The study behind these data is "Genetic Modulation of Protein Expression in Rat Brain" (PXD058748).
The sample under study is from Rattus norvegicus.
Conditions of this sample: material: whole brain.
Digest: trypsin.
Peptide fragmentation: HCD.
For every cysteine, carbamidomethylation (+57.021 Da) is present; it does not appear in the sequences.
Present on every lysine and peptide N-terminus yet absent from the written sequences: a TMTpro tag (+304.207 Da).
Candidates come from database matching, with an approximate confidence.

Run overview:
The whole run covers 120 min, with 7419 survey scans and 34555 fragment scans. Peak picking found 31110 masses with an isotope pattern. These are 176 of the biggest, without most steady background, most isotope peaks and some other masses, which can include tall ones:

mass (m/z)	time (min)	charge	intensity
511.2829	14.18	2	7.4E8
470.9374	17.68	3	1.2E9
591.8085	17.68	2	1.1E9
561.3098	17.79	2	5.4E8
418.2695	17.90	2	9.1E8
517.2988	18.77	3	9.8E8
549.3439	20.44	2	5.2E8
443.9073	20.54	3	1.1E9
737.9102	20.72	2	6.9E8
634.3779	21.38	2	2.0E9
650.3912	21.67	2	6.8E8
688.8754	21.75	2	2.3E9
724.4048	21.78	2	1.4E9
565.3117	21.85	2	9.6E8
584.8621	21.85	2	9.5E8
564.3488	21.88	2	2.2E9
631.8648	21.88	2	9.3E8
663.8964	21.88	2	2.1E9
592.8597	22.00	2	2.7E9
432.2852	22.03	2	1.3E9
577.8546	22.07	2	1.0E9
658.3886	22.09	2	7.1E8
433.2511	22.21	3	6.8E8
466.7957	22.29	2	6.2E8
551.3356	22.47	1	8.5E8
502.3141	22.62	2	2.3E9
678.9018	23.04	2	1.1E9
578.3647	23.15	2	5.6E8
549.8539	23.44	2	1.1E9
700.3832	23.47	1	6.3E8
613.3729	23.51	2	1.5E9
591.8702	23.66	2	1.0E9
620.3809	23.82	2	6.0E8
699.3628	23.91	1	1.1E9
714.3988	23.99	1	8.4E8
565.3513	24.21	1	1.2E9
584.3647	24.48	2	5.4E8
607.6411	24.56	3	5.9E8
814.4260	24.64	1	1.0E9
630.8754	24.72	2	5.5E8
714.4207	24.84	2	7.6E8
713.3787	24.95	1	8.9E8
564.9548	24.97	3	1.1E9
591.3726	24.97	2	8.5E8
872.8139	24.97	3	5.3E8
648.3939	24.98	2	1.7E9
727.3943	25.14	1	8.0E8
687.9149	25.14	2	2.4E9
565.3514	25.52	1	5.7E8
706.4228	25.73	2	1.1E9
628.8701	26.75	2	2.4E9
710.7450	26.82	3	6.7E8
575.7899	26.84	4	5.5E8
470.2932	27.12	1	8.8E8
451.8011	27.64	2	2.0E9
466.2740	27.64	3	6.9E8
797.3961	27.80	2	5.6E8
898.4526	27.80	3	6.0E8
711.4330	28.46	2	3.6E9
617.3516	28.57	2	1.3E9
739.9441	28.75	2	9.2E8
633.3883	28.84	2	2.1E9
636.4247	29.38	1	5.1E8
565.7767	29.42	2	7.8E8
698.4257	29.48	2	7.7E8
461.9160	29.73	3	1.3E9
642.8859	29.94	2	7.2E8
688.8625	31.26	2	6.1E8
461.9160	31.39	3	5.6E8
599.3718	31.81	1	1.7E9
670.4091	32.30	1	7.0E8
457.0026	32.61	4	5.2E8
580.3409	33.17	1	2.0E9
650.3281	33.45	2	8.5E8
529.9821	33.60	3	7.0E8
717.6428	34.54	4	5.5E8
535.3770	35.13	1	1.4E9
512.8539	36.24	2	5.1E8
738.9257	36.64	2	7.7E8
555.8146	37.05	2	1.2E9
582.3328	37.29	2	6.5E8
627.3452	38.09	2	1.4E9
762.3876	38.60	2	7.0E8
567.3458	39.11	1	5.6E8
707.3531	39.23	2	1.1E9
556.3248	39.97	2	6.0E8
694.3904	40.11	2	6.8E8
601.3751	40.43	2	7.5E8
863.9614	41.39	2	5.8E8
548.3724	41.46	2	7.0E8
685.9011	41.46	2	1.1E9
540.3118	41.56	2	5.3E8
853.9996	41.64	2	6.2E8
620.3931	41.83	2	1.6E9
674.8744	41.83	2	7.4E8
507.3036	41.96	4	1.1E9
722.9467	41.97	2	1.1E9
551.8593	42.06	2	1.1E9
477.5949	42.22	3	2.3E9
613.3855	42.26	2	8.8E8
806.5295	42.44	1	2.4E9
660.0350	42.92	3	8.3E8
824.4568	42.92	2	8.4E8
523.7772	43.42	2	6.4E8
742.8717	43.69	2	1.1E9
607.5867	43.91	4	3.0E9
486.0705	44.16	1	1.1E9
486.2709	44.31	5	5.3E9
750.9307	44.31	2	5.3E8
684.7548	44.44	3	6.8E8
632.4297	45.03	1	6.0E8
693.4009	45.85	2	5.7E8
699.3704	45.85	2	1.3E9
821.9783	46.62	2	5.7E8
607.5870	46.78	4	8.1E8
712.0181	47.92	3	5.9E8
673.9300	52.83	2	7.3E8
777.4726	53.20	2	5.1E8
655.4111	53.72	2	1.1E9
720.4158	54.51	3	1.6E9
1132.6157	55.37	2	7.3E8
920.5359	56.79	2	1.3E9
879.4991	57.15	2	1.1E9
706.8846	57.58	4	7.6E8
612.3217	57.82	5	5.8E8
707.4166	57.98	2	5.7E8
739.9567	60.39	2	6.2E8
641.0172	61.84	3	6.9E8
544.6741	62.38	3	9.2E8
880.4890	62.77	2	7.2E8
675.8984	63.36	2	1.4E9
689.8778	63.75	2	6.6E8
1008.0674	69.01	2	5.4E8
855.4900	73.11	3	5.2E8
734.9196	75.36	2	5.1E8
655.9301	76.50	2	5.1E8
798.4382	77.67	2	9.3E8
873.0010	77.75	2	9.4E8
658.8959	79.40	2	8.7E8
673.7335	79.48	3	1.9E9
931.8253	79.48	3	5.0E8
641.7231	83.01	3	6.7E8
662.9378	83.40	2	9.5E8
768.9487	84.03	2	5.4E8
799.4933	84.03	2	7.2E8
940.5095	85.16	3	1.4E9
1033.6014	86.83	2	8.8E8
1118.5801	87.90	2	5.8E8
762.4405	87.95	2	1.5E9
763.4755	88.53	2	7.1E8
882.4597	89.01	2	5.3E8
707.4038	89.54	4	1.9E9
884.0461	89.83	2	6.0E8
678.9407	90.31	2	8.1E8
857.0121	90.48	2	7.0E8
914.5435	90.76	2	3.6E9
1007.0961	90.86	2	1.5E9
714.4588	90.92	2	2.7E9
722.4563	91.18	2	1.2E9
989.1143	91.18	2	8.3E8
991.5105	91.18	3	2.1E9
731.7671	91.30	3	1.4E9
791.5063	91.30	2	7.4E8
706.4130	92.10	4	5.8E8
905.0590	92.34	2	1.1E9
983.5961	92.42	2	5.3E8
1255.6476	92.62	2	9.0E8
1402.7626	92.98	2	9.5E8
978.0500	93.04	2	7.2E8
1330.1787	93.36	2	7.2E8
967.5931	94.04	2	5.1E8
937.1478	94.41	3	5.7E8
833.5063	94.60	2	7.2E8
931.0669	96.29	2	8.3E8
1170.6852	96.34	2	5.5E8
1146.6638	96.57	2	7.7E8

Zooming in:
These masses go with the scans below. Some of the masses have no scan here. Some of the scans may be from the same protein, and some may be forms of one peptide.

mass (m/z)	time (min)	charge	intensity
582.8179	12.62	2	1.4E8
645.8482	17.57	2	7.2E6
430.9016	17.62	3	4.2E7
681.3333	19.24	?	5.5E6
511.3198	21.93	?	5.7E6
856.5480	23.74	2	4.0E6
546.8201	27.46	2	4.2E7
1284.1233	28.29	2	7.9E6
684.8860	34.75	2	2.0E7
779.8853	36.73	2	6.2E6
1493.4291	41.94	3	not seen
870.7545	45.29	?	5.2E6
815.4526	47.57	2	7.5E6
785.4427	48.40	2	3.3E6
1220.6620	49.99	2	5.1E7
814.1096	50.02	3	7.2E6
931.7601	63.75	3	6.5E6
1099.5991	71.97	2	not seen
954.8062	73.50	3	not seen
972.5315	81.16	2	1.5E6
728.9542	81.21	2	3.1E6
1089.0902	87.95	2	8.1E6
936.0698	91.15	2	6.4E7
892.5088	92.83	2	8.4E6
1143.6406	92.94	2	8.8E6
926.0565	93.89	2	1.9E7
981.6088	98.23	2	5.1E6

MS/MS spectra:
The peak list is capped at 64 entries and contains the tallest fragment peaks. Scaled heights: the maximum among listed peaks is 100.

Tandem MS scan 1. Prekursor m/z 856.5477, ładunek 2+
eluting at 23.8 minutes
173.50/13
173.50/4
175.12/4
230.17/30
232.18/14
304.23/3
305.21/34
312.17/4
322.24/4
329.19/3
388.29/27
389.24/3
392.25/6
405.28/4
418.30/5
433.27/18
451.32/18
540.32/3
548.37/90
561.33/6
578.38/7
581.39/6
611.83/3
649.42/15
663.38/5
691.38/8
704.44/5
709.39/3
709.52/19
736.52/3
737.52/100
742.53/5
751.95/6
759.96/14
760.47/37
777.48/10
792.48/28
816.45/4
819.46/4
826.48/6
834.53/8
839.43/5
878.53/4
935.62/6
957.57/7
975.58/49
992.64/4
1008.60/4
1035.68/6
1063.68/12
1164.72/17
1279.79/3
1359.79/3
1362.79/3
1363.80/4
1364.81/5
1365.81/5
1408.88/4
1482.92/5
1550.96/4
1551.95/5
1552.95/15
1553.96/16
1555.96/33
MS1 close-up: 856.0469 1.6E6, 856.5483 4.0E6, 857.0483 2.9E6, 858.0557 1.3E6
Ion assignments:
ion	m/z
y(1)+	451.32
y(2)+	548.37
y(3)+	649.42
y(5)+	777.48
y(6)+	878.53
y(7)+	975.58
b(1)+	737.52
b(3)+	935.62
b(4)+	992.64
b(5)+	1063.68
b(6)+	1164.72
y(7)-H2O+	957.57
a(1)+	709.52
a(5)+	1035.68
cleaved tag	305.21
Leading candidate: KPTGATPK, near certain
Protein: Histone H1.5 (H1-5, D3ZBN0)

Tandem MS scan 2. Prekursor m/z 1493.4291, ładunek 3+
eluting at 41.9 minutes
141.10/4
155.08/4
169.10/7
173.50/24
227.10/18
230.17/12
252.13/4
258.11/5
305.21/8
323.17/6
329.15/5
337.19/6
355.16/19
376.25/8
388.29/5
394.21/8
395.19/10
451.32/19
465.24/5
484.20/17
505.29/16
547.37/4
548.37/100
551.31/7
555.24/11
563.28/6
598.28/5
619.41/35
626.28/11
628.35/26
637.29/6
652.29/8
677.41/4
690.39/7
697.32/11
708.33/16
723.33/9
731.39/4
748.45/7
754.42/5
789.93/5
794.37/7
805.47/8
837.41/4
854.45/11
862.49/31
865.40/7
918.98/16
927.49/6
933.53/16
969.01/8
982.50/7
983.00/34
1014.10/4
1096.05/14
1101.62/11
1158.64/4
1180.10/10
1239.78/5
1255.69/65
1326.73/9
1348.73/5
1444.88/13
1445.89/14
Ion assignments:
ion	m/z
y(1)+	451.32
y(2)+	548.37
y(3)+	619.41
y(4)+	748.45
y(5)+	805.47
y(6)+	862.49
y(7)+	933.53
y(9)+	1101.62
y(9)++	551.31
y(10)+	1158.64
y(11)+	1255.69
y(11)++	628.35
y(12)+	1326.73
b(1)+	376.25
b(2)+	505.29
b(4)+	731.39
b(7)++	690.39
b(9)++	754.42
b(10)++	789.93
b(11)++	854.45
b(12)++	918.98
b(13)++	983.00
b(15)++	1096.05
b(17)++	1180.10
PA-CO internal	141.10
PG internal	155.08
PA internal	169.10
EP internal	227.10
PGP internal	252.13
EQ internal	258.11
APGP internal	323.17
QEA internal	329.15
PAPA internal	337.19
EQP internal	355.16
PGPAA internal	394.21
PEPA internal	395.19
EEQP internal	484.20
PEQEA internal	555.24
PEPAPA internal	563.28
PEQEAA internal	626.28
PAPEQE internal	652.29
cleaved tag	305.21
Leading candidate: AEPEKSEGAAEEQPEPAPAPEQEAAAPGPAAGGEAPK, near certain
Protein: Brain acid soluble protein 1 (Basp1, Q05175)

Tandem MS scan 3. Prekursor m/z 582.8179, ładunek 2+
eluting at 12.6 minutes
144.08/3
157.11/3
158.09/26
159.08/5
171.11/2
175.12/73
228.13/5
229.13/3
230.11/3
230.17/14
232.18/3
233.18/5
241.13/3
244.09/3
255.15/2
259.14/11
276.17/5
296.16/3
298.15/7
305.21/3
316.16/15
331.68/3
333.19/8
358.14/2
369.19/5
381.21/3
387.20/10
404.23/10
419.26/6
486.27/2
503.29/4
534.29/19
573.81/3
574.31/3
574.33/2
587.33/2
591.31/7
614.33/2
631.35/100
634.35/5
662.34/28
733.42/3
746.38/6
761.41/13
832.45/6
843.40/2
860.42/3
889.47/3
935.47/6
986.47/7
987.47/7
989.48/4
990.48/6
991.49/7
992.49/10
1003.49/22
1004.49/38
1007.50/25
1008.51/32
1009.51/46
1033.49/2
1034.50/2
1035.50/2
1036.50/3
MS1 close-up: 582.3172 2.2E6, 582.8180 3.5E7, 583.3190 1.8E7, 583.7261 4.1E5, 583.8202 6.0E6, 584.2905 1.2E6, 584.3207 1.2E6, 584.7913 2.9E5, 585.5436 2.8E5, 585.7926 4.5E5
Ion assignments:
ion	m/z
y(1)+	175.12
y(2)+	276.17
y(3)+	333.19
y(4)+	404.23
y(5)+	503.29
y(6)+	574.33
y(7)+	631.35
y(8)+	746.38
b(1)+	419.26
b(2)+	534.29
b(3)+	591.31
b(4)+	662.34
b(5)+	761.41
b(6)+	832.45
b(7)+	889.47
y(1)-H2O+	157.11
y(1)-NH3+	158.09
y(2)-NH3+	259.14
y(3)-NH3+	316.16
y(4)-NH3+	387.20
y(5)-NH3+	486.27
y(7)-NH3+	614.33
a(4)+	634.35
a(5)+	733.42
p-H2O++	573.81
p-NH3++	574.31
GT internal	159.08
AV internal	171.11
GAV internal	228.13
AGT internal	230.11
DGA internal	244.09
cleaved tag	305.21
Leading candidate: NDGAVAGTR, near certain
Protein: CAP-Gly domain-containing linker protein 1 (Clip1, Q9JK25) (or a close relative)

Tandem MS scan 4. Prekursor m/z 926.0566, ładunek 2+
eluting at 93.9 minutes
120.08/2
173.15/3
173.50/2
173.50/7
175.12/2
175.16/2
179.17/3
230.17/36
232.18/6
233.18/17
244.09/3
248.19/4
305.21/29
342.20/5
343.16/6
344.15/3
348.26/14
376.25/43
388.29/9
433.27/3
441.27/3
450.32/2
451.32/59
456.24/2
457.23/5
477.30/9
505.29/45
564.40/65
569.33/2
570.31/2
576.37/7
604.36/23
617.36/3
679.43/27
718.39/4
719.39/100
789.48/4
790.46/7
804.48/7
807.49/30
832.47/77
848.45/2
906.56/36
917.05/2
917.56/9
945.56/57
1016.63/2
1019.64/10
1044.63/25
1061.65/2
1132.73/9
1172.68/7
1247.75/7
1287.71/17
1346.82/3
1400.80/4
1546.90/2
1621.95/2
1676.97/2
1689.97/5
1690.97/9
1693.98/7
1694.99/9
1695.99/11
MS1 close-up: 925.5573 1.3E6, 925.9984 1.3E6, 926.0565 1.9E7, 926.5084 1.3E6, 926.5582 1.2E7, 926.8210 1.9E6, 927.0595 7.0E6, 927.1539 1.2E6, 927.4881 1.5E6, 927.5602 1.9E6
Ion assignments:
ion	m/z
y(1)+	451.32
y(2)+	564.40
y(3)+	679.43
y(4)+	807.49
y(5)+	906.56
y(6)+	1019.64
y(7)+	1132.73
y(8)+	1247.75
y(9)+	1346.82
b(1)+	376.25
b(2)+	505.29
b(3)+	604.36
b(4)+	719.39
b(5)+	832.47
b(6)+	945.56
b(7)+	1044.63
b(8)+	1172.68
b(9)+	1287.71
b(10)+	1400.80
y(4)-H2O+	789.48
y(4)-NH3+	790.46
a(1)+	348.26
a(2)+	477.30
a(3)+	576.37
a(5)+	804.48
a(6)+	917.56
a(7)+	1016.63
p-H2O++	917.05
QD internal	244.09
DLI internal	342.20
VQD internal	343.16
EVD internal	344.15
VDLI internal	441.27
IVQD internal	456.24
EVDL internal	457.23
cleaved tag	305.21
Leading candidate: AEVDLIVQDLK, near certain
Protein: Selenocysteine lyase (Scly, Q68FT9)

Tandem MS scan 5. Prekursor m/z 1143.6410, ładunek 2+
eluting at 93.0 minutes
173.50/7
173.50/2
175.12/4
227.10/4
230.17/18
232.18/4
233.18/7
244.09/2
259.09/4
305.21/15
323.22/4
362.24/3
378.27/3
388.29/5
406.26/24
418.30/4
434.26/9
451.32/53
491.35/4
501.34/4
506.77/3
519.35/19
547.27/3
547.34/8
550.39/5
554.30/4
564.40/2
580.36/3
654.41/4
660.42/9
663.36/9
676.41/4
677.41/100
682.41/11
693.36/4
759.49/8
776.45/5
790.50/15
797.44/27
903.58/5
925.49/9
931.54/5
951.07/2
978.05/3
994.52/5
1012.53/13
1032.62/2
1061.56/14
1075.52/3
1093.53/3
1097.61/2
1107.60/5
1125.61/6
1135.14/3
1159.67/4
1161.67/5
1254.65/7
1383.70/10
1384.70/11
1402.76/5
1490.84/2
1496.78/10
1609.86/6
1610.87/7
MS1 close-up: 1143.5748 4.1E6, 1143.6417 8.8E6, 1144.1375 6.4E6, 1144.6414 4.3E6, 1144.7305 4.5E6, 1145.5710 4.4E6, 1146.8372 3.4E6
Ion assignments:
ion	m/z
y(1)+	451.32
y(2)+	580.36
y(3)+	677.41
y(4)+	790.50
y(5)+	903.58
y(6)+	1032.62
y(7)+	1161.67
b(1)+	406.26
b(2)+	519.35
b(3)+	682.41
b(4)+	797.44
b(5)+	925.49
b(6)+	1012.53
b(7)+	1125.61
b(8)+	1254.65
b(9)+	1383.70
b(10)+	1496.78
b(11)+	1609.86
b(2)-H2O+	501.34
b(6)-H2O+	994.52
b(7)-H2O+	1107.60
a(1)+	378.27
a(2)+	491.35
a(3)+	654.41
a(7)+	1097.61
PE internal	227.10
DQ internal	244.09
EE internal	259.09
cleaved tag	305.21
b(9)+ iso1	1384.70
b(11)+ iso1	1610.87
Leading candidate: TIYDQSIEELLPEK, near certain
Protein: Leishmanolysin-like peptidase (Lmln, A0ABK0L177)

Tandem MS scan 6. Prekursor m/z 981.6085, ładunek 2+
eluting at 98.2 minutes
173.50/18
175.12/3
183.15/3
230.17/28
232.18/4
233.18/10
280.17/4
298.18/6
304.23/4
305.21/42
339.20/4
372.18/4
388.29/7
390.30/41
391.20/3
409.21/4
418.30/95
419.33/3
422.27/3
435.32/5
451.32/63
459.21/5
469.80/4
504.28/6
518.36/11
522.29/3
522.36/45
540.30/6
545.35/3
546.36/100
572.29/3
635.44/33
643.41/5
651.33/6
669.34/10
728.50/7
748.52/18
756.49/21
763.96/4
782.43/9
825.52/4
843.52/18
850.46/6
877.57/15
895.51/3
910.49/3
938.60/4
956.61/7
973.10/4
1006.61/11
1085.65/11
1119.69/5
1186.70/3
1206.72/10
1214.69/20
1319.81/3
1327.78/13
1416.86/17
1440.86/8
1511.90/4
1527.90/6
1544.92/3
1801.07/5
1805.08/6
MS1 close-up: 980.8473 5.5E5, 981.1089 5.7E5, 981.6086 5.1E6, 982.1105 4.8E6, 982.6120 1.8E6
Ion assignments:
ion	m/z
y(1)+	451.32
y(2)+	522.36
y(3)+	635.44
y(4)+	748.52
y(5)+	877.57
y(6)+	1006.61
y(7)+	1119.69
y(8)+	1206.72
y(9)+	1319.81
y(10)+	1416.86
y(11)+	1544.92
b(1)+	418.30
b(2)+	546.36
b(3)+	643.41
b(4)+	756.49
b(5)+	843.52
b(6)+	956.61
b(7)+	1085.65
b(8)+	1214.69
b(9)+	1327.78
b(10)+	1440.86
b(11)+	1511.90
y(11)-NH3+	1527.90
y(11)-H2O++	763.96
b(5)-H2O+	825.52
b(6)-H2O+	938.60
a(1)+	390.30
a(2)+	518.36
a(4)+	728.50
a(8)+	1186.70
p-NH3++	973.10
PLS-H2O internal	280.17
PLS internal	298.18
QPL internal	339.20
LEE internal	372.18
SLEE internal	459.21
PLSLE internal	540.30
PLSLEE internal	669.34
cleaved tag	305.21
Leading candidate: IQPLSLEELLAK, near certain
Protein: Probable ATP-dependent RNA helicase DDX23 (Ddx23, A6KC96)

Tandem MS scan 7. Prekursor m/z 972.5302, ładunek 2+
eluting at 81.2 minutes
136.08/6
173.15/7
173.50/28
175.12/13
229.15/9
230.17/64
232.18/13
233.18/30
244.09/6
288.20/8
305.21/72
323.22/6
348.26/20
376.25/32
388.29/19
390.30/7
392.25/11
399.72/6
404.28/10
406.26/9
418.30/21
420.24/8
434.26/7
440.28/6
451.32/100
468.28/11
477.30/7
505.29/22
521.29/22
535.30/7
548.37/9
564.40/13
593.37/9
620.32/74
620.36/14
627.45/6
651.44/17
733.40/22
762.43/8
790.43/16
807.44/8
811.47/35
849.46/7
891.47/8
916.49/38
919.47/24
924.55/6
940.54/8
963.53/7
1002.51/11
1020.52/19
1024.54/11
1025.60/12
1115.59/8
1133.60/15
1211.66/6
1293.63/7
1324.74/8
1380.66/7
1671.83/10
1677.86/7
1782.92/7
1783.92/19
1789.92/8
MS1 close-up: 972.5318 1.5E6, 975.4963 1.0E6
Ion assignments:
ion	m/z
y(1)+	451.32
y(2)+	564.40
y(3)+	651.44
y(4)+	811.47
y(5)+	924.55
y(6)+	1025.60
y(8)+	1211.66
y(9)+	1324.74
b(1)+	376.25
b(2)+	505.29
b(3)+	620.32
b(4)+	733.40
b(5)+	790.43
b(6)+	919.47
b(7)+	1020.52
b(8)+	1133.60
b(9)+	1293.63
b(10)+	1380.66
b(7)-H2O+	1002.51
b(8)-H2O+	1115.59
a(1)+	348.26
a(2)+	477.30
a(5)+	762.43
a(6)+	891.47
p-H2O++	963.53
cleaved tag	305.21
Leading candidate: AEDLGETICSLK, near certain
Protein: Kinesin-like protein (Kifc2, A0A0G2K857)

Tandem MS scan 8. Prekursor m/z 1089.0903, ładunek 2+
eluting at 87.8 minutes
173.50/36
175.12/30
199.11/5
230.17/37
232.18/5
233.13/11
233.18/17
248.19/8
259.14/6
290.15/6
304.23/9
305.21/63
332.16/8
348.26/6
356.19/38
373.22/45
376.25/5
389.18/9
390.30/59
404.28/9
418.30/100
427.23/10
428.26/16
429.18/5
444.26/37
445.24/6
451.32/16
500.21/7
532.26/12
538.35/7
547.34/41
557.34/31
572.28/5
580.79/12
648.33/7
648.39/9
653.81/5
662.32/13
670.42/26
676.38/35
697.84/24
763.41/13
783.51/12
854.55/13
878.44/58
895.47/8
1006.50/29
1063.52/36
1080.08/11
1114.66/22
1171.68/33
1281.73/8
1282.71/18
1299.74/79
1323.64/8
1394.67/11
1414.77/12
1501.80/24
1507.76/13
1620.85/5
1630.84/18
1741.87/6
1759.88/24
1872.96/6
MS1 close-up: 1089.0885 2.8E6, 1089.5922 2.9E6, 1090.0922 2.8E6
Ion assignments:
ion	m/z
y(1)+	175.12
y(3)+	373.22
y(4)+	444.26
y(5)+	557.34
y(6)+	670.42
y(7)+	783.51
y(8)+	854.55
y(10)+	1114.66
y(11)+	1171.68
y(12)+	1299.74
y(13)+	1414.77
y(14)+	1501.80
y(15)+	1630.84
y(16)+	1759.88
b(1)+	418.30
b(2)+	547.34
b(3)+	676.38
b(4)+	763.41
b(5)+	878.44
b(6)+	1006.50
b(7)+	1063.52
b(9)+	1323.64
b(10)+	1394.67
b(11)+	1507.76
b(12)+	1620.85
y(2)-NH3+	259.14
y(3)-NH3+	356.19
y(4)-NH3+	427.23
y(12)-H2O+	1281.73
y(12)-NH3+	1282.71
y(16)-H2O+	1741.87
a(1)+	390.30
a(3)+	648.39
p-H2O++	1080.08
PT internal	199.11
PYA internal	332.16
GPYA internal	389.18
PYAI internal	445.24
cleaved tag	305.21
Leading candidate: IEESDQGPYAIILAPTR, near certain
Protein: Probable ATP-dependent RNA helicase DDX23 (Ddx23, A6KC96)

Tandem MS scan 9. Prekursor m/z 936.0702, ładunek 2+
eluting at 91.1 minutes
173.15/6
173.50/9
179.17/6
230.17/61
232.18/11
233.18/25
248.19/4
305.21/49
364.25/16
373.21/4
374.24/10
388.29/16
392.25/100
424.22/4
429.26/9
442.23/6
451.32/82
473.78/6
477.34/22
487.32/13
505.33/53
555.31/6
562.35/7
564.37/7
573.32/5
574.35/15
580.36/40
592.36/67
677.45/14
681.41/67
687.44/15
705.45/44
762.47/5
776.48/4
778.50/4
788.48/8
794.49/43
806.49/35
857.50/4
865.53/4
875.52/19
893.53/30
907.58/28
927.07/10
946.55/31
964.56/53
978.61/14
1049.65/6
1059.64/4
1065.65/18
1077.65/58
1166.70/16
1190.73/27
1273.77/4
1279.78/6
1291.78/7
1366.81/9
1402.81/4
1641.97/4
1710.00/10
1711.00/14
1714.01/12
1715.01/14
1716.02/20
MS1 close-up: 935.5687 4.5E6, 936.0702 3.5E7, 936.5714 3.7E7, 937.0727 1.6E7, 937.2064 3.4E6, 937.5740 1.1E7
Ion assignments:
ion	m/z
y(1)+	451.32
y(2)+	580.36
y(3)+	681.41
y(4)+	794.49
y(5)+	907.58
y(6)+	978.61
y(7)+	1065.65
y(8)+	1166.70
y(9)+	1279.78
y(10)+	1366.81
b(1)+	392.25
b(2)+	505.33
b(3)+	592.36
b(4)+	705.45
b(5)+	806.49
b(6)+	893.53
b(7)+	964.56
b(8)+	1077.65
b(9)+	1190.73
b(10)+	1291.78
y(2)-H2O+	562.35
y(4)-H2O+	776.48
b(2)-H2O+	487.32
b(3)-H2O+	574.35
b(4)-H2O+	687.44
b(5)-H2O+	788.48
b(6)-H2O+	875.52
b(7)-H2O+	946.55
b(8)-H2O+	1059.64
b(10)-H2O+	1273.77
b(11)-H2O+	1402.81
a(1)+	364.25
a(2)+	477.34
a(3)+	564.37
a(4)+	677.45
a(5)+	778.50
a(6)+	865.53
a(8)+	1049.65
p-H2O++	927.07
LTSA internal	373.21
cleaved tag	305.21
Leading candidate: SISLTSALLTEK, near certain
Protein: CAP-Gly domain-containing linker protein 1 (Clip1, Q9JK25)

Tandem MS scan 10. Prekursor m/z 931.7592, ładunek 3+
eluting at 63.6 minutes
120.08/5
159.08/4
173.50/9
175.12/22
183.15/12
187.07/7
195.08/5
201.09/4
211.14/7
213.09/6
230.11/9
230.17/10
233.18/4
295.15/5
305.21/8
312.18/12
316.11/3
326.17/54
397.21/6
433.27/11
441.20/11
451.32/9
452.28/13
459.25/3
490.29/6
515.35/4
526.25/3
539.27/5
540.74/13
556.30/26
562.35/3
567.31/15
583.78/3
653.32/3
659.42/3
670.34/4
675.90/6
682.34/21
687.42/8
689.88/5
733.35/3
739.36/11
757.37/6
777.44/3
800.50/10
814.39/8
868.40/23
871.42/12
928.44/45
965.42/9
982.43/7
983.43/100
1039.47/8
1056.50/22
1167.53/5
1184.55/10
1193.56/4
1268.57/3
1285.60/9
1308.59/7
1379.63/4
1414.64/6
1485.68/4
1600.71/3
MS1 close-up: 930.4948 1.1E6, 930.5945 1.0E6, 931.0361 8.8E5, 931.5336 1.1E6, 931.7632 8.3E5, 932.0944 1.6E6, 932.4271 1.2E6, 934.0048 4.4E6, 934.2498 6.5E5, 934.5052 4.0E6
Ion assignments:
ion	m/z
y(1)+	175.12
y(2)+	312.18
y(3)+	459.25
y(4)+	556.30
y(5)+	670.34
y(6)+	757.37
y(7)+	814.39
y(8)+	871.42
y(9)+	928.44
y(10)+	1056.50
y(11)+	1184.55
y(12)+	1285.60
y(13)+	1414.64
y(14)+	1485.68
y(15)+	1600.71
b(1)+	452.28
b(2)+	567.31
b(3)+	682.34
b(4)+	739.36
b(5)+	868.40
b(6)+	983.43
b(8)+	1193.56
b(9)+	1308.59
b(10)+	1379.63
y(2)-NH3+	295.15
y(4)-NH3+	539.27
y(5)-NH3+	653.32
y(10)-NH3+	1039.47
y(11)-NH3+	1167.53
y(11)-H2O++	583.78
y(12)-NH3+	1268.57
b(6)-H2O+	965.42
GE-CO internal	159.08
PL-CO internal	183.15
GE internal	187.07
AE internal	201.09
PL internal	211.14
DP internal	213.09
TQ internal	230.11
DAE internal	316.11
DPL internal	326.17
PLDA internal	397.21
DPLD internal	441.20
PLDAE internal	526.25
imm F	120.08
cleaved tag	305.21
Leading candidate: FDDGEDPLDAETQQGGGSNPFHR, near certain
Protein: DnaJ homolog subfamily C member 3 (Dnajc3, Q9R0T3)

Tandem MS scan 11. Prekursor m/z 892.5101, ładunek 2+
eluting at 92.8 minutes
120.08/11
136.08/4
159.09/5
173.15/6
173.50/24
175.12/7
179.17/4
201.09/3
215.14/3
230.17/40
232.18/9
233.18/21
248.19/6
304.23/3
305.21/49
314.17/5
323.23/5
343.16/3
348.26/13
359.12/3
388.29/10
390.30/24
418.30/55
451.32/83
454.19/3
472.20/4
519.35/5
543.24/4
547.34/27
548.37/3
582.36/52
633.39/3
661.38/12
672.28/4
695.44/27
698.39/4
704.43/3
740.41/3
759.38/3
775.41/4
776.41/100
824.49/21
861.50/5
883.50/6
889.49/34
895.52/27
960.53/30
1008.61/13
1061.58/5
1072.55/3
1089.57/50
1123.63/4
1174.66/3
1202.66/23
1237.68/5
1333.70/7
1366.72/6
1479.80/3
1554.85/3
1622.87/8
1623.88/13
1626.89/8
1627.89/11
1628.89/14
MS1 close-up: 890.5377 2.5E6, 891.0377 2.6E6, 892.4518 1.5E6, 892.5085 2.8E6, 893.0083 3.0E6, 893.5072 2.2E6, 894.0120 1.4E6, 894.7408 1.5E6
Ion assignments:
ion	m/z
y(1)+	451.32
y(2)+	582.36
y(3)+	695.44
y(4)+	824.49
y(5)+	895.52
y(6)+	1008.61
y(7)+	1123.63
y(8)+	1237.68
y(9)+	1366.72
b(1)+	418.30
b(2)+	547.34
b(3)+	661.38
b(4)+	776.41
b(5)+	889.49
b(6)+	960.53
b(7)+	1089.57
b(8)+	1202.66
b(9)+	1333.70
b(4)-NH3+	759.38
b(7)-NH3+	1072.55
a(1)+	390.30
a(2)+	519.35
a(3)+	633.39
a(5)+	861.50
a(7)+	1061.58
a(8)+	1174.66
p-H2O++	883.50
AE internal	201.09
IAE internal	314.17
NDI internal	343.16
END internal	359.12
ENDI internal	472.20
cleaved tag	305.21
Leading candidate: LENDIAEIMK, near certain
Protein: CAP-Gly domain-containing linker protein 1 (Clip1, Q9JK25)

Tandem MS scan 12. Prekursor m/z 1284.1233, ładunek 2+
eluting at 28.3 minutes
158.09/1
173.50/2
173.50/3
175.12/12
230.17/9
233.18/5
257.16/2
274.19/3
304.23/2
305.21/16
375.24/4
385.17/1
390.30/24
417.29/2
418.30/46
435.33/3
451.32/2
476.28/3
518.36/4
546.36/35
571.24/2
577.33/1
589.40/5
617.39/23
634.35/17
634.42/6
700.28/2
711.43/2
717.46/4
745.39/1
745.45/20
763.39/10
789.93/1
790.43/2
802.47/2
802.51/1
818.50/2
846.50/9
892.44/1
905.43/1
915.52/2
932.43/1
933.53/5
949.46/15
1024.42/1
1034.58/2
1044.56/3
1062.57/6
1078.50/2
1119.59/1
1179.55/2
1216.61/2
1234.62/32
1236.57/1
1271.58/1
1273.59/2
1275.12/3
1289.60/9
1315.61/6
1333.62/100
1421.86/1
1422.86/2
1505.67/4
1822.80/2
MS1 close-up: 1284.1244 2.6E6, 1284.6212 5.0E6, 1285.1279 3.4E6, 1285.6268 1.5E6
Ion assignments:
ion	m/z
y(1)+	175.12
y(2)+	274.19
y(3)+	375.24
y(4)+	476.28
y(5)+	577.33
y(6)+	634.35
y(7)+	763.39
y(8)+	892.44
y(9)+	949.46
y(10)+	1078.50
y(11)+	1179.55
y(12)+	1236.57
y(13)+	1333.62
y(15)+	1505.67
y(18)+	1822.80
b(1)+	418.30
b(2)+	546.36
b(3)+	617.39
b(4)+	745.45
b(5)+	846.50
b(6)+	933.53
b(7)+	1062.57
b(8)+	1119.59
b(9)+	1234.62
y(1)-NH3+	158.09
y(2)-NH3+	257.16
y(7)-H2O+	745.39
y(9)-NH3+	932.43
y(13)-H2O+	1315.61
b(6)-H2O+	915.52
b(7)-H2O+	1044.56
b(9)-H2O+	1216.61
a(1)+	390.30
a(2)+	518.36
a(3)+	589.40
a(4)+	717.46
a(5)+	818.50
a(7)+	1034.58
p-H2O++	1275.12
PGTE internal	385.17
PGTEGE internal	571.24
cleaved tag	305.21
Leading candidate: LQAQTSEGDPGTEGEEGTTTVR, near certain
Protein: RNA methyltransferase (Mepce, G3V656)

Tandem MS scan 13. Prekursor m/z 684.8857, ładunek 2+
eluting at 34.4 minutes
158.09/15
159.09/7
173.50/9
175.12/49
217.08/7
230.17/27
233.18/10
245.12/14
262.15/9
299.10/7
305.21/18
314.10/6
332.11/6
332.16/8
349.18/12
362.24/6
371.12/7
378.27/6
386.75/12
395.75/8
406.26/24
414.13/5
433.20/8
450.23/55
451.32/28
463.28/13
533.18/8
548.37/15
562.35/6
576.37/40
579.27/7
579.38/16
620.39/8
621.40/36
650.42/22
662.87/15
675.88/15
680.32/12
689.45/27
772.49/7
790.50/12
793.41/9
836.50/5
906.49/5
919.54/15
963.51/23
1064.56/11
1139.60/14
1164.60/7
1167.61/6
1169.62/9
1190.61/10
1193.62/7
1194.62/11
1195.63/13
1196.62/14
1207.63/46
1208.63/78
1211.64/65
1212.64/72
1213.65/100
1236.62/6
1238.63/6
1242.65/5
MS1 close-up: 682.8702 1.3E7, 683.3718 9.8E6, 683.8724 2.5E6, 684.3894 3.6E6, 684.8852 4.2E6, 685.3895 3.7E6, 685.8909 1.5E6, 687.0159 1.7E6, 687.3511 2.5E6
Ion assignments:
ion	m/z
y(1)+	175.12
y(2)+	262.15
y(3)+	349.18
y(4)+	450.23
y(5)+	579.27
y(6)+	680.32
y(7)+	793.41
y(8)+	906.49
y(9)+	963.51
b(1)+	406.26
b(2)+	463.28
b(3)+	576.37
b(4)+	689.45
b(5)+	790.50
b(6)+	919.54
y(1)-NH3+	158.09
y(2)-NH3+	245.12
y(3)-NH3+	332.16
y(4)-NH3+	433.20
b(5)-H2O+	772.49
a(1)+	378.27
a(3)+	548.37
p-H2O++	675.88
cleaved tag	305.21
Leading candidate: TGLLTETSSR, near certain
Protein: CAP-Gly domain-containing linker protein 1 (Clip1, Q9JK25)

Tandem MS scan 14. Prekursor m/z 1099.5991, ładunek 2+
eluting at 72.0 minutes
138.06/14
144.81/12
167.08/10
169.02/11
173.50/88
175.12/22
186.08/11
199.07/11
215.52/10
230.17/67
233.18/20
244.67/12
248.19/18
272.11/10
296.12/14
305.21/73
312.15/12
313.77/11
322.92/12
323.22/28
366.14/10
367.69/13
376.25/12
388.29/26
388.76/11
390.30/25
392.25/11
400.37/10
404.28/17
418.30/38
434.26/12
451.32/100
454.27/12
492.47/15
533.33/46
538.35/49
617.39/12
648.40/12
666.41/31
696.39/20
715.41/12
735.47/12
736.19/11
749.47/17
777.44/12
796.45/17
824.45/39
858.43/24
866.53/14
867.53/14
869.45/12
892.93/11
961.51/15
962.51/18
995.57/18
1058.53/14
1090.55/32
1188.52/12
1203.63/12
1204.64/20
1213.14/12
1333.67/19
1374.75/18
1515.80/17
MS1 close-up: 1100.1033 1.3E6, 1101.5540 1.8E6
Ion assignments:
ion	m/z
y(1)+	451.32
y(2)+	538.35
y(3)+	666.41
y(5)+	866.53
y(6)+	995.57
y(9)+	1374.75
b(1)+	418.30
b(2)+	533.33
b(3)+	696.39
b(4)+	824.45
b(5)+	961.51
b(6)+	1090.55
b(7)+	1203.63
y(3)-H2O+	648.40
a(1)+	390.30
a(4)+	796.45
cleaved tag	305.21
y(5)+ iso1	867.53
b(5)+ iso1	962.51
Leading candidate: LDYQHEIESLQSK, near certain
Protein: CAP-Gly domain-containing linker protein 1 (Clip1, Q9JK25)

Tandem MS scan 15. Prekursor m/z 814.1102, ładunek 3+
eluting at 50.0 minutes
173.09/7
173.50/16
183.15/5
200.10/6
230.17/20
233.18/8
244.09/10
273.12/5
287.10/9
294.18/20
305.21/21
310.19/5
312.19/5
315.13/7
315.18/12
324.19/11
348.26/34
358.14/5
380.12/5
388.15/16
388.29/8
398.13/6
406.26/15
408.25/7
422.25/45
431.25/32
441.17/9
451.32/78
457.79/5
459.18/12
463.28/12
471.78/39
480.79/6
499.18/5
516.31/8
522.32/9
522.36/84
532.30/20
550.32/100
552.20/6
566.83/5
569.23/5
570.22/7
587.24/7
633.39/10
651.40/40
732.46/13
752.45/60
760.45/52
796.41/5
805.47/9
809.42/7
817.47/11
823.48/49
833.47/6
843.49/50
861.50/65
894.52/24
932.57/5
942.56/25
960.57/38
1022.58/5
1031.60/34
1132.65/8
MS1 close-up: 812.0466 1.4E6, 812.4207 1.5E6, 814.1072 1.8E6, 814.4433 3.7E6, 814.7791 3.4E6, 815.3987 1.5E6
Ion assignments:
ion	m/z
y(1)+	451.32
y(2)+	522.36
y(3)+	651.40
y(4)+	752.45
y(5)+	823.48
y(6)+	894.52
y(7)+	1022.58
b(1)+	406.26
b(2)+	463.28
b(3)+	550.32
b(5)+	760.45
b(6)+	861.50
b(7)+	960.57
b(8)+	1031.60
b(9)+	1132.65
y(3)-H2O+	633.39
y(5)-H2O+	805.47
b(3)-H2O+	532.30
b(6)-H2O+	843.49
b(7)-H2O+	942.56
a(3)+	522.32
a(5)+	732.46
a(7)+	932.57
AT internal	173.09
QA internal	200.10
DQ internal	244.09
TGN internal	273.12
GND internal	287.10
PLT-H2O internal	294.18
PLT internal	312.19
DQA internal	315.13
NDQ internal	358.14
TGND internal	388.15
cleaved tag	305.21
Leading candidate: TGSPLTVATGNDQAATEAK, near certain
Protein: SH3-containing GRB2-like protein 3-interacting protein 1 (Sgip1, P0DJJ3)

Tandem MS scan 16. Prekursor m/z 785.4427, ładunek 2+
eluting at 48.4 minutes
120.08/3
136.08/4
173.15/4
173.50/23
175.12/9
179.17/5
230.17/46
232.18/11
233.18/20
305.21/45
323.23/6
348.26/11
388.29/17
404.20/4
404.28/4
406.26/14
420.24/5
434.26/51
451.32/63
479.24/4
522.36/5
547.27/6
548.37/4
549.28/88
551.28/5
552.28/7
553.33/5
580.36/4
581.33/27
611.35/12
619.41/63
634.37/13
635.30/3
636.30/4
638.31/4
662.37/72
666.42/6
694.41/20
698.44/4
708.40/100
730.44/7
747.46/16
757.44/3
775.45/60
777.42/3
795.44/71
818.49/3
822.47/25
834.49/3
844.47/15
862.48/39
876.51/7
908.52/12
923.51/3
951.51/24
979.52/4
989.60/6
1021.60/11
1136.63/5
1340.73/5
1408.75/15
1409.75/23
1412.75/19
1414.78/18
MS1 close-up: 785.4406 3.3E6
Ion assignments:
ion	m/z
y(1)+	451.32
y(2)+	611.35
y(3)+	708.40
y(4)+	795.44
y(5)+	908.52
y(6)+	1021.60
y(7)+	1136.63
b(1)+	434.26
b(2)+	549.28
b(3)+	662.37
b(4)+	775.45
b(5)+	862.48
y(4)-H2O+	777.42
b(4)-H2O+	757.44
b(5)-H2O+	844.47
a(1)+	406.26
a(3)+	634.37
a(4)+	747.46
a(5)+	834.49
cleaved tag	305.21
Leading candidate: EDLISPCK, near certain
Protein: Rho-associated protein kinase (Rock1, D4A5S0)

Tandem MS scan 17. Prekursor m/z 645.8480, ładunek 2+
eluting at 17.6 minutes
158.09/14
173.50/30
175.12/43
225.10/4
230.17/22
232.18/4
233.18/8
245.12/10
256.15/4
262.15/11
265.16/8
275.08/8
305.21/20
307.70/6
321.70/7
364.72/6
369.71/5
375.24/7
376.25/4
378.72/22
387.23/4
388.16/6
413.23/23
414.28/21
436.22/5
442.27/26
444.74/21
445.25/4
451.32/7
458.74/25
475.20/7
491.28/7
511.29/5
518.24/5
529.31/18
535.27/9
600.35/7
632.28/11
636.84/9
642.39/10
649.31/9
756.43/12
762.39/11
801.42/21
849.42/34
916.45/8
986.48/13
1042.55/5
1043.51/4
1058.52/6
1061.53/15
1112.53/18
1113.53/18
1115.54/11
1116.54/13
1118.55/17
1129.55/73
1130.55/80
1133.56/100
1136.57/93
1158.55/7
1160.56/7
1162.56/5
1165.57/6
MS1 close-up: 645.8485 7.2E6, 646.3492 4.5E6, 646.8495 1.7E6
Ion assignments:
ion	m/z
y(1)+	175.12
y(2)+	262.15
y(3)+	375.24
y(4)+	535.27
y(5)+	649.31
y(6)+	762.39
y(7)+	849.42
b(1)+	442.27
b(2)+	529.31
b(3)+	642.39
b(4)+	756.43
b(4)++	378.72
b(5)++	458.74
y(1)-NH3+	158.09
y(2)-NH3+	245.12
y(4)-NH3+	518.24
y(5)-NH3+	632.28
b(2)-H2O+	511.29
b(4)-H2O++	369.71
a(1)+	414.28
p-H2O++	636.84
LNC internal	388.16
SLNC internal	475.20
cleaved tag	305.21
Leading candidate: HSLNCLSR, near certain
Protein: Glutathione S-transferase LANCL1 (Lancl1, Q9QX69)

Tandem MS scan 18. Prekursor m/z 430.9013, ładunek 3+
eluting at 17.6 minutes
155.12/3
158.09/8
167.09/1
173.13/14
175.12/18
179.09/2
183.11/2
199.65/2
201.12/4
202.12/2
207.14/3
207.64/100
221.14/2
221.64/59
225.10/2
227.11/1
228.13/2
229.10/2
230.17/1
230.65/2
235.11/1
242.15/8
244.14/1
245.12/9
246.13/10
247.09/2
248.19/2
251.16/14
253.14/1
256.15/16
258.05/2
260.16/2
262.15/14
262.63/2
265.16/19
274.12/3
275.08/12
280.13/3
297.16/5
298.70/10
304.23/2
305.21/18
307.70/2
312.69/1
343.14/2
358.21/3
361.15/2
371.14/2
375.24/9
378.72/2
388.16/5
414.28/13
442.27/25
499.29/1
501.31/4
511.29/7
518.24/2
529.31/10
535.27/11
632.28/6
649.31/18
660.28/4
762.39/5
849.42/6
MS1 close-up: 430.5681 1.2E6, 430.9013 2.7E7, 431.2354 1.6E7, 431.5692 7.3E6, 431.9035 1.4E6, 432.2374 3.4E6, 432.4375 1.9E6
The same neutral mass as scan 17, at another charge and at about the same time. The peaks in common include scan 17's b(4)++, y(1)+, y(2)+, y(3)+, y(4)+, y(5)+, y(6)+ and y(7)+.
Ion assignments:
ion	m/z
y(1)+	175.12
y(2)+	262.15
y(3)+	375.24
y(4)+	535.27
y(5)+	649.31
y(6)+	762.39
y(7)+	849.42
b(1)+	442.27
b(1)++	221.64
b(2)+	529.31
b(2)++	265.16
b(4)++	378.72
y(1)-NH3+	158.09
y(2)-H2O+	244.14
y(2)-NH3+	245.12
y(3)-NH3+	358.21
y(4)-NH3+	518.24
y(5)-NH3+	632.28
b(2)-H2O+	511.29
b(2)-H2O++	256.15
b(3)-H2O++	312.69
a(1)+	414.28
a(2)+	501.31
SL-CO internal	173.13
SL-H2O internal	183.11
SL internal	201.12
LN internal	228.13
CL-CO internal	246.13
NC-CO internal	247.09
CL internal	274.12
NC internal	275.08
CLS-H2O internal	343.14
CLS internal	361.15
LNC internal	388.16
cleaved tag	305.21
Leading candidate: HSLNCLSR, near certain
Protein: Glutathione S-transferase LANCL1 (Lancl1, Q9QX69)

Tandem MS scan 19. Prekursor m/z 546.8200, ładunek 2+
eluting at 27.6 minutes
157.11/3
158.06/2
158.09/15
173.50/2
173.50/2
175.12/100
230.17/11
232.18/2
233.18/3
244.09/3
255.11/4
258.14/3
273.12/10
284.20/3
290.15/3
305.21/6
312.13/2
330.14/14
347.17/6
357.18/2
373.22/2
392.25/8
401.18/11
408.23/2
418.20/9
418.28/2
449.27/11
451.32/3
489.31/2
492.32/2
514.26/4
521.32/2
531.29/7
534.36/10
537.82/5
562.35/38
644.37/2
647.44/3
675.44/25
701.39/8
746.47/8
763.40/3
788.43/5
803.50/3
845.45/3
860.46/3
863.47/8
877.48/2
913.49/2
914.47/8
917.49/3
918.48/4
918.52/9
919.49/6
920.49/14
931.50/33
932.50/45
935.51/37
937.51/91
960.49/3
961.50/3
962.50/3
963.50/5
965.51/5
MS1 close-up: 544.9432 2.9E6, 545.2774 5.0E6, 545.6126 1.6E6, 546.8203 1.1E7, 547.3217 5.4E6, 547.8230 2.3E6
Ion assignments:
ion	m/z
y(1)+	175.12
y(2)+	290.15
y(3)+	347.17
y(4)+	418.20
y(5)+	531.29
y(6)+	644.37
y(7)+	701.39
b(1)+	392.25
b(2)+	449.27
b(3)+	562.35
b(4)+	675.44
b(5)+	746.47
b(6)+	803.50
b(7)+	918.52
y(1)-H2O+	157.11
y(1)-NH3+	158.09
y(2)-NH3+	273.12
y(3)-NH3+	330.14
y(4)-NH3+	401.18
y(5)-NH3+	514.26
a(3)+	534.36
a(4)+	647.44
p-H2O++	537.82
AGD internal	244.09
GLL internal	284.20
LAGD internal	357.18
cleaved tag	305.21
Leading candidate: SGLLAGDR, near certain
Protein: Na(+)/H(+) exchange regulatory cofactor NHE-RF1 (Nherf1, Q9JJ19)

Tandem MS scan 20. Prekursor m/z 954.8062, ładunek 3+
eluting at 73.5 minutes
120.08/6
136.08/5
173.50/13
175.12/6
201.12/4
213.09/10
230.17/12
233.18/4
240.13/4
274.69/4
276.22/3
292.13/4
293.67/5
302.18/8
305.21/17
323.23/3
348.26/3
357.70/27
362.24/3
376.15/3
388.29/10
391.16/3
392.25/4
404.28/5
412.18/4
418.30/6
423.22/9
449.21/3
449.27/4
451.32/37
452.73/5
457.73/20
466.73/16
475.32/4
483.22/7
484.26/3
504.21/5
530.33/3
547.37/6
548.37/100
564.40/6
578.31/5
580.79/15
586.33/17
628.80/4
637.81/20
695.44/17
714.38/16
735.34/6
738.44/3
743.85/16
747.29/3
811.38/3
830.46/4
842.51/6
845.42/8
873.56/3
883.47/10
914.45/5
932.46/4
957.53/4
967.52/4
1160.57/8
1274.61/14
Ion assignments:
ion	m/z
y(1)+	451.32
y(2)+	548.37
y(2)++	274.69
y(3)+	695.44
y(4)+	842.51
y(5)+	957.53
b(1)+	362.24
b(2)+	449.27
b(3)+	586.33
b(3)++	293.67
b(4)+	714.38
b(4)++	357.70
b(5)+	845.42
b(5)++	423.22
b(6)+	932.46
b(6)++	466.73
b(8)+	1160.57
b(8)++	580.79
b(9)+	1274.61
b(9)++	637.81
b(11)++	743.85
b(6)-H2O+	914.45
b(6)-H2O++	457.73
b(9)-H2O++	628.80
b(11)-NH3++	735.34
SL internal	201.12
PD internal	213.09
YQ internal	292.13
PDY internal	376.15
QDF internal	391.16
PDYQ internal	504.21
PDYQQD internal	747.29
imm F	120.08
imm Y	136.08
cleaved tag	305.21
Leading candidate: GSHQMSLDNPDYQQDFFPK, near certain
Protein: Receptor protein-tyrosine kinase (Egfr, A0ABK0LZB0)

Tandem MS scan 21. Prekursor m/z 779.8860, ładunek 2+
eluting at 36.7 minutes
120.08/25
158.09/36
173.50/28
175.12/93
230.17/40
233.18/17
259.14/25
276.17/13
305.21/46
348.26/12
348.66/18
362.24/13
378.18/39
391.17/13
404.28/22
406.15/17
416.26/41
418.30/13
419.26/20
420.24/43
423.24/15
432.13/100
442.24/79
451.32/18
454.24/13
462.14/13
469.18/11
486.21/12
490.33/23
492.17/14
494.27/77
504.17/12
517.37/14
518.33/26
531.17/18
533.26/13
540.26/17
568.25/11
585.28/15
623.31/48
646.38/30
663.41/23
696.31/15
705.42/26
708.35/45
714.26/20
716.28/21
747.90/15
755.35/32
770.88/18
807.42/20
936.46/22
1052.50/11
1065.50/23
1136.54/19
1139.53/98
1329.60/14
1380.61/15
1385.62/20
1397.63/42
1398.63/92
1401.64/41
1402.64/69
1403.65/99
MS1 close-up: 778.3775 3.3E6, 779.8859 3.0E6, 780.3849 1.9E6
Ion assignments:
ion	m/z
y(1)+	175.12
y(2)+	276.17
y(3)+	423.24
y(4)+	494.27
y(5)+	623.31
y(9)+	1052.50
y(10)+	1139.53
b(1)+	420.24
b(4)+	708.35
b(5)+	807.42
b(6)+	936.46
b(7)+	1065.50
b(8)+	1136.54
y(1)-NH3+	158.09
y(2)-NH3+	259.14
p-H2O++	770.88
imm F	120.08
cleaved tag	305.21
Leading candidate: DSSNVEEAFTR, near certain
Protein: Ras-related protein Rab-43 (Rab43, Q53B90)

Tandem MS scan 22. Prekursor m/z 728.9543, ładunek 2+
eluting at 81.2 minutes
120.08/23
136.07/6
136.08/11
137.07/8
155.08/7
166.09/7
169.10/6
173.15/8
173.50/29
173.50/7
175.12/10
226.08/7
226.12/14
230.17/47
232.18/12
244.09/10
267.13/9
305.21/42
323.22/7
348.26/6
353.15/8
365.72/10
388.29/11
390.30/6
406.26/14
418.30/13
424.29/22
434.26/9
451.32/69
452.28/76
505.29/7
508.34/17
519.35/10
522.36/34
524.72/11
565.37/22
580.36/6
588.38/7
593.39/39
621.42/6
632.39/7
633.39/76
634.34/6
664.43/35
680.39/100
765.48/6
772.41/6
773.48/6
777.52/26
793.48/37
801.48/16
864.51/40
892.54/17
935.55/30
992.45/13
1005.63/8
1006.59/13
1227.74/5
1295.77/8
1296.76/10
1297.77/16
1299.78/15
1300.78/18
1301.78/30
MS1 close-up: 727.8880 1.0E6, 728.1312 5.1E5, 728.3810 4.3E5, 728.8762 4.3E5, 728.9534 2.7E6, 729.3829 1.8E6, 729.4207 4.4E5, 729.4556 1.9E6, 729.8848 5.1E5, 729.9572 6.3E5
Ion assignments:
ion	m/z
y(1)+	451.32
y(2)+	522.36
y(3)+	593.39
y(4)+	664.43
y(5)+	777.52
y(6)+	892.54
y(7)+	1005.63
b(1)+	452.28
b(2)+	565.37
b(3)+	680.39
b(4)+	793.48
b(5)+	864.51
b(6)+	935.55
b(7)+	1006.59
a(1)+	424.29
a(4)+	765.48
imm F	120.08
cleaved tag	305.21
Leading candidate: FIDIAAAK, near certain
Protein: DnaJ homolog subfamily C member 3 (Dnajc3, Q9R0T3)

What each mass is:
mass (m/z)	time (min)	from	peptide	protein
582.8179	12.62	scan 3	NDGAVAGTR	Clip1 (or a close relative)
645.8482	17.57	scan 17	HSLNCLSR	Lancl1
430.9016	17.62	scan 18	HSLNCLSR	Lancl1
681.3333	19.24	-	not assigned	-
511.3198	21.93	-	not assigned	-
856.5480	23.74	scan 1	KPTGATPK	H1-5
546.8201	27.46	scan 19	SGLLAGDR	Nherf1
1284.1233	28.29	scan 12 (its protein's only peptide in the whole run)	LQAQTSEGDPGTEGEEGTTTVR	Mepce (rests on one peptide)
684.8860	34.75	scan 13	TGLLTETSSR	Clip1
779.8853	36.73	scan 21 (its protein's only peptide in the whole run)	DSSNVEEAFTR	Rab43 (rests on one peptide)
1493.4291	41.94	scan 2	AEPEKSEGAAEEQPEPAPAPEQEAAAPGPAAGGEAPK	Basp1
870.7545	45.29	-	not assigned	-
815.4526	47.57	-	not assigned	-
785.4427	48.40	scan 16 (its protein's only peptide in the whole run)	EDLISPCK	Rock1 (rests on one peptide)
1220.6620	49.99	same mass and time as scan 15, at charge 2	TGSPLTVATGNDQAATEAK	Sgip1
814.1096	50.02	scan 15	TGSPLTVATGNDQAATEAK	Sgip1
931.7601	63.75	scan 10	FDDGEDPLDAETQQGGGSNPFHR	Dnajc3
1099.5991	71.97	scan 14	LDYQHEIESLQSK	Clip1
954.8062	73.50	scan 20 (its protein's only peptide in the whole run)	GSHQMSLDNPDYQQDFFPK	Egfr (rests on one peptide)
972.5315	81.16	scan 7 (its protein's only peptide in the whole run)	AEDLGETICSLK	Kifc2 (rests on one peptide)
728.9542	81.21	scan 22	FIDIAAAK	Dnajc3
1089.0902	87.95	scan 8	IEESDQGPYAIILAPTR	Ddx23
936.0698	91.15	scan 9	SISLTSALLTEK	Clip1
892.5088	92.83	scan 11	LENDIAEIMK	Clip1
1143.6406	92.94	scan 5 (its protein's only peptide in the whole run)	TIYDQSIEELLPEK	Lmln (rests on one peptide)
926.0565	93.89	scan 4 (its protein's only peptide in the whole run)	AEVDLIVQDLK	Scly (rests on one peptide)
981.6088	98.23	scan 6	IQPLSLEELLAK	Ddx23

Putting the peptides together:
- Scans 3, 9, 11, 13 and 14: 5 peptides of CAP-Gly domain-containing linker protein 1 (Clip1, Q9JK25). These scans cover residues 252-260, 332-341, 656-668, 799-808 and 1114-1125 of its 1320 residues. 1 of the peptides could also come from a close relative.
- Scans 6 and 8: 2 peptides of Probable ATP-dependent RNA helicase DDX23 (Ddx23, A6KC96). These scans cover residues 138-149 and 461-477 of its 819 residues.
- Scans 10 and 22: 2 peptides of DnaJ homolog subfamily C member 3 (Dnajc3, Q9R0T3). These scans cover residues 439-446 and 458-480 of its 504 residues.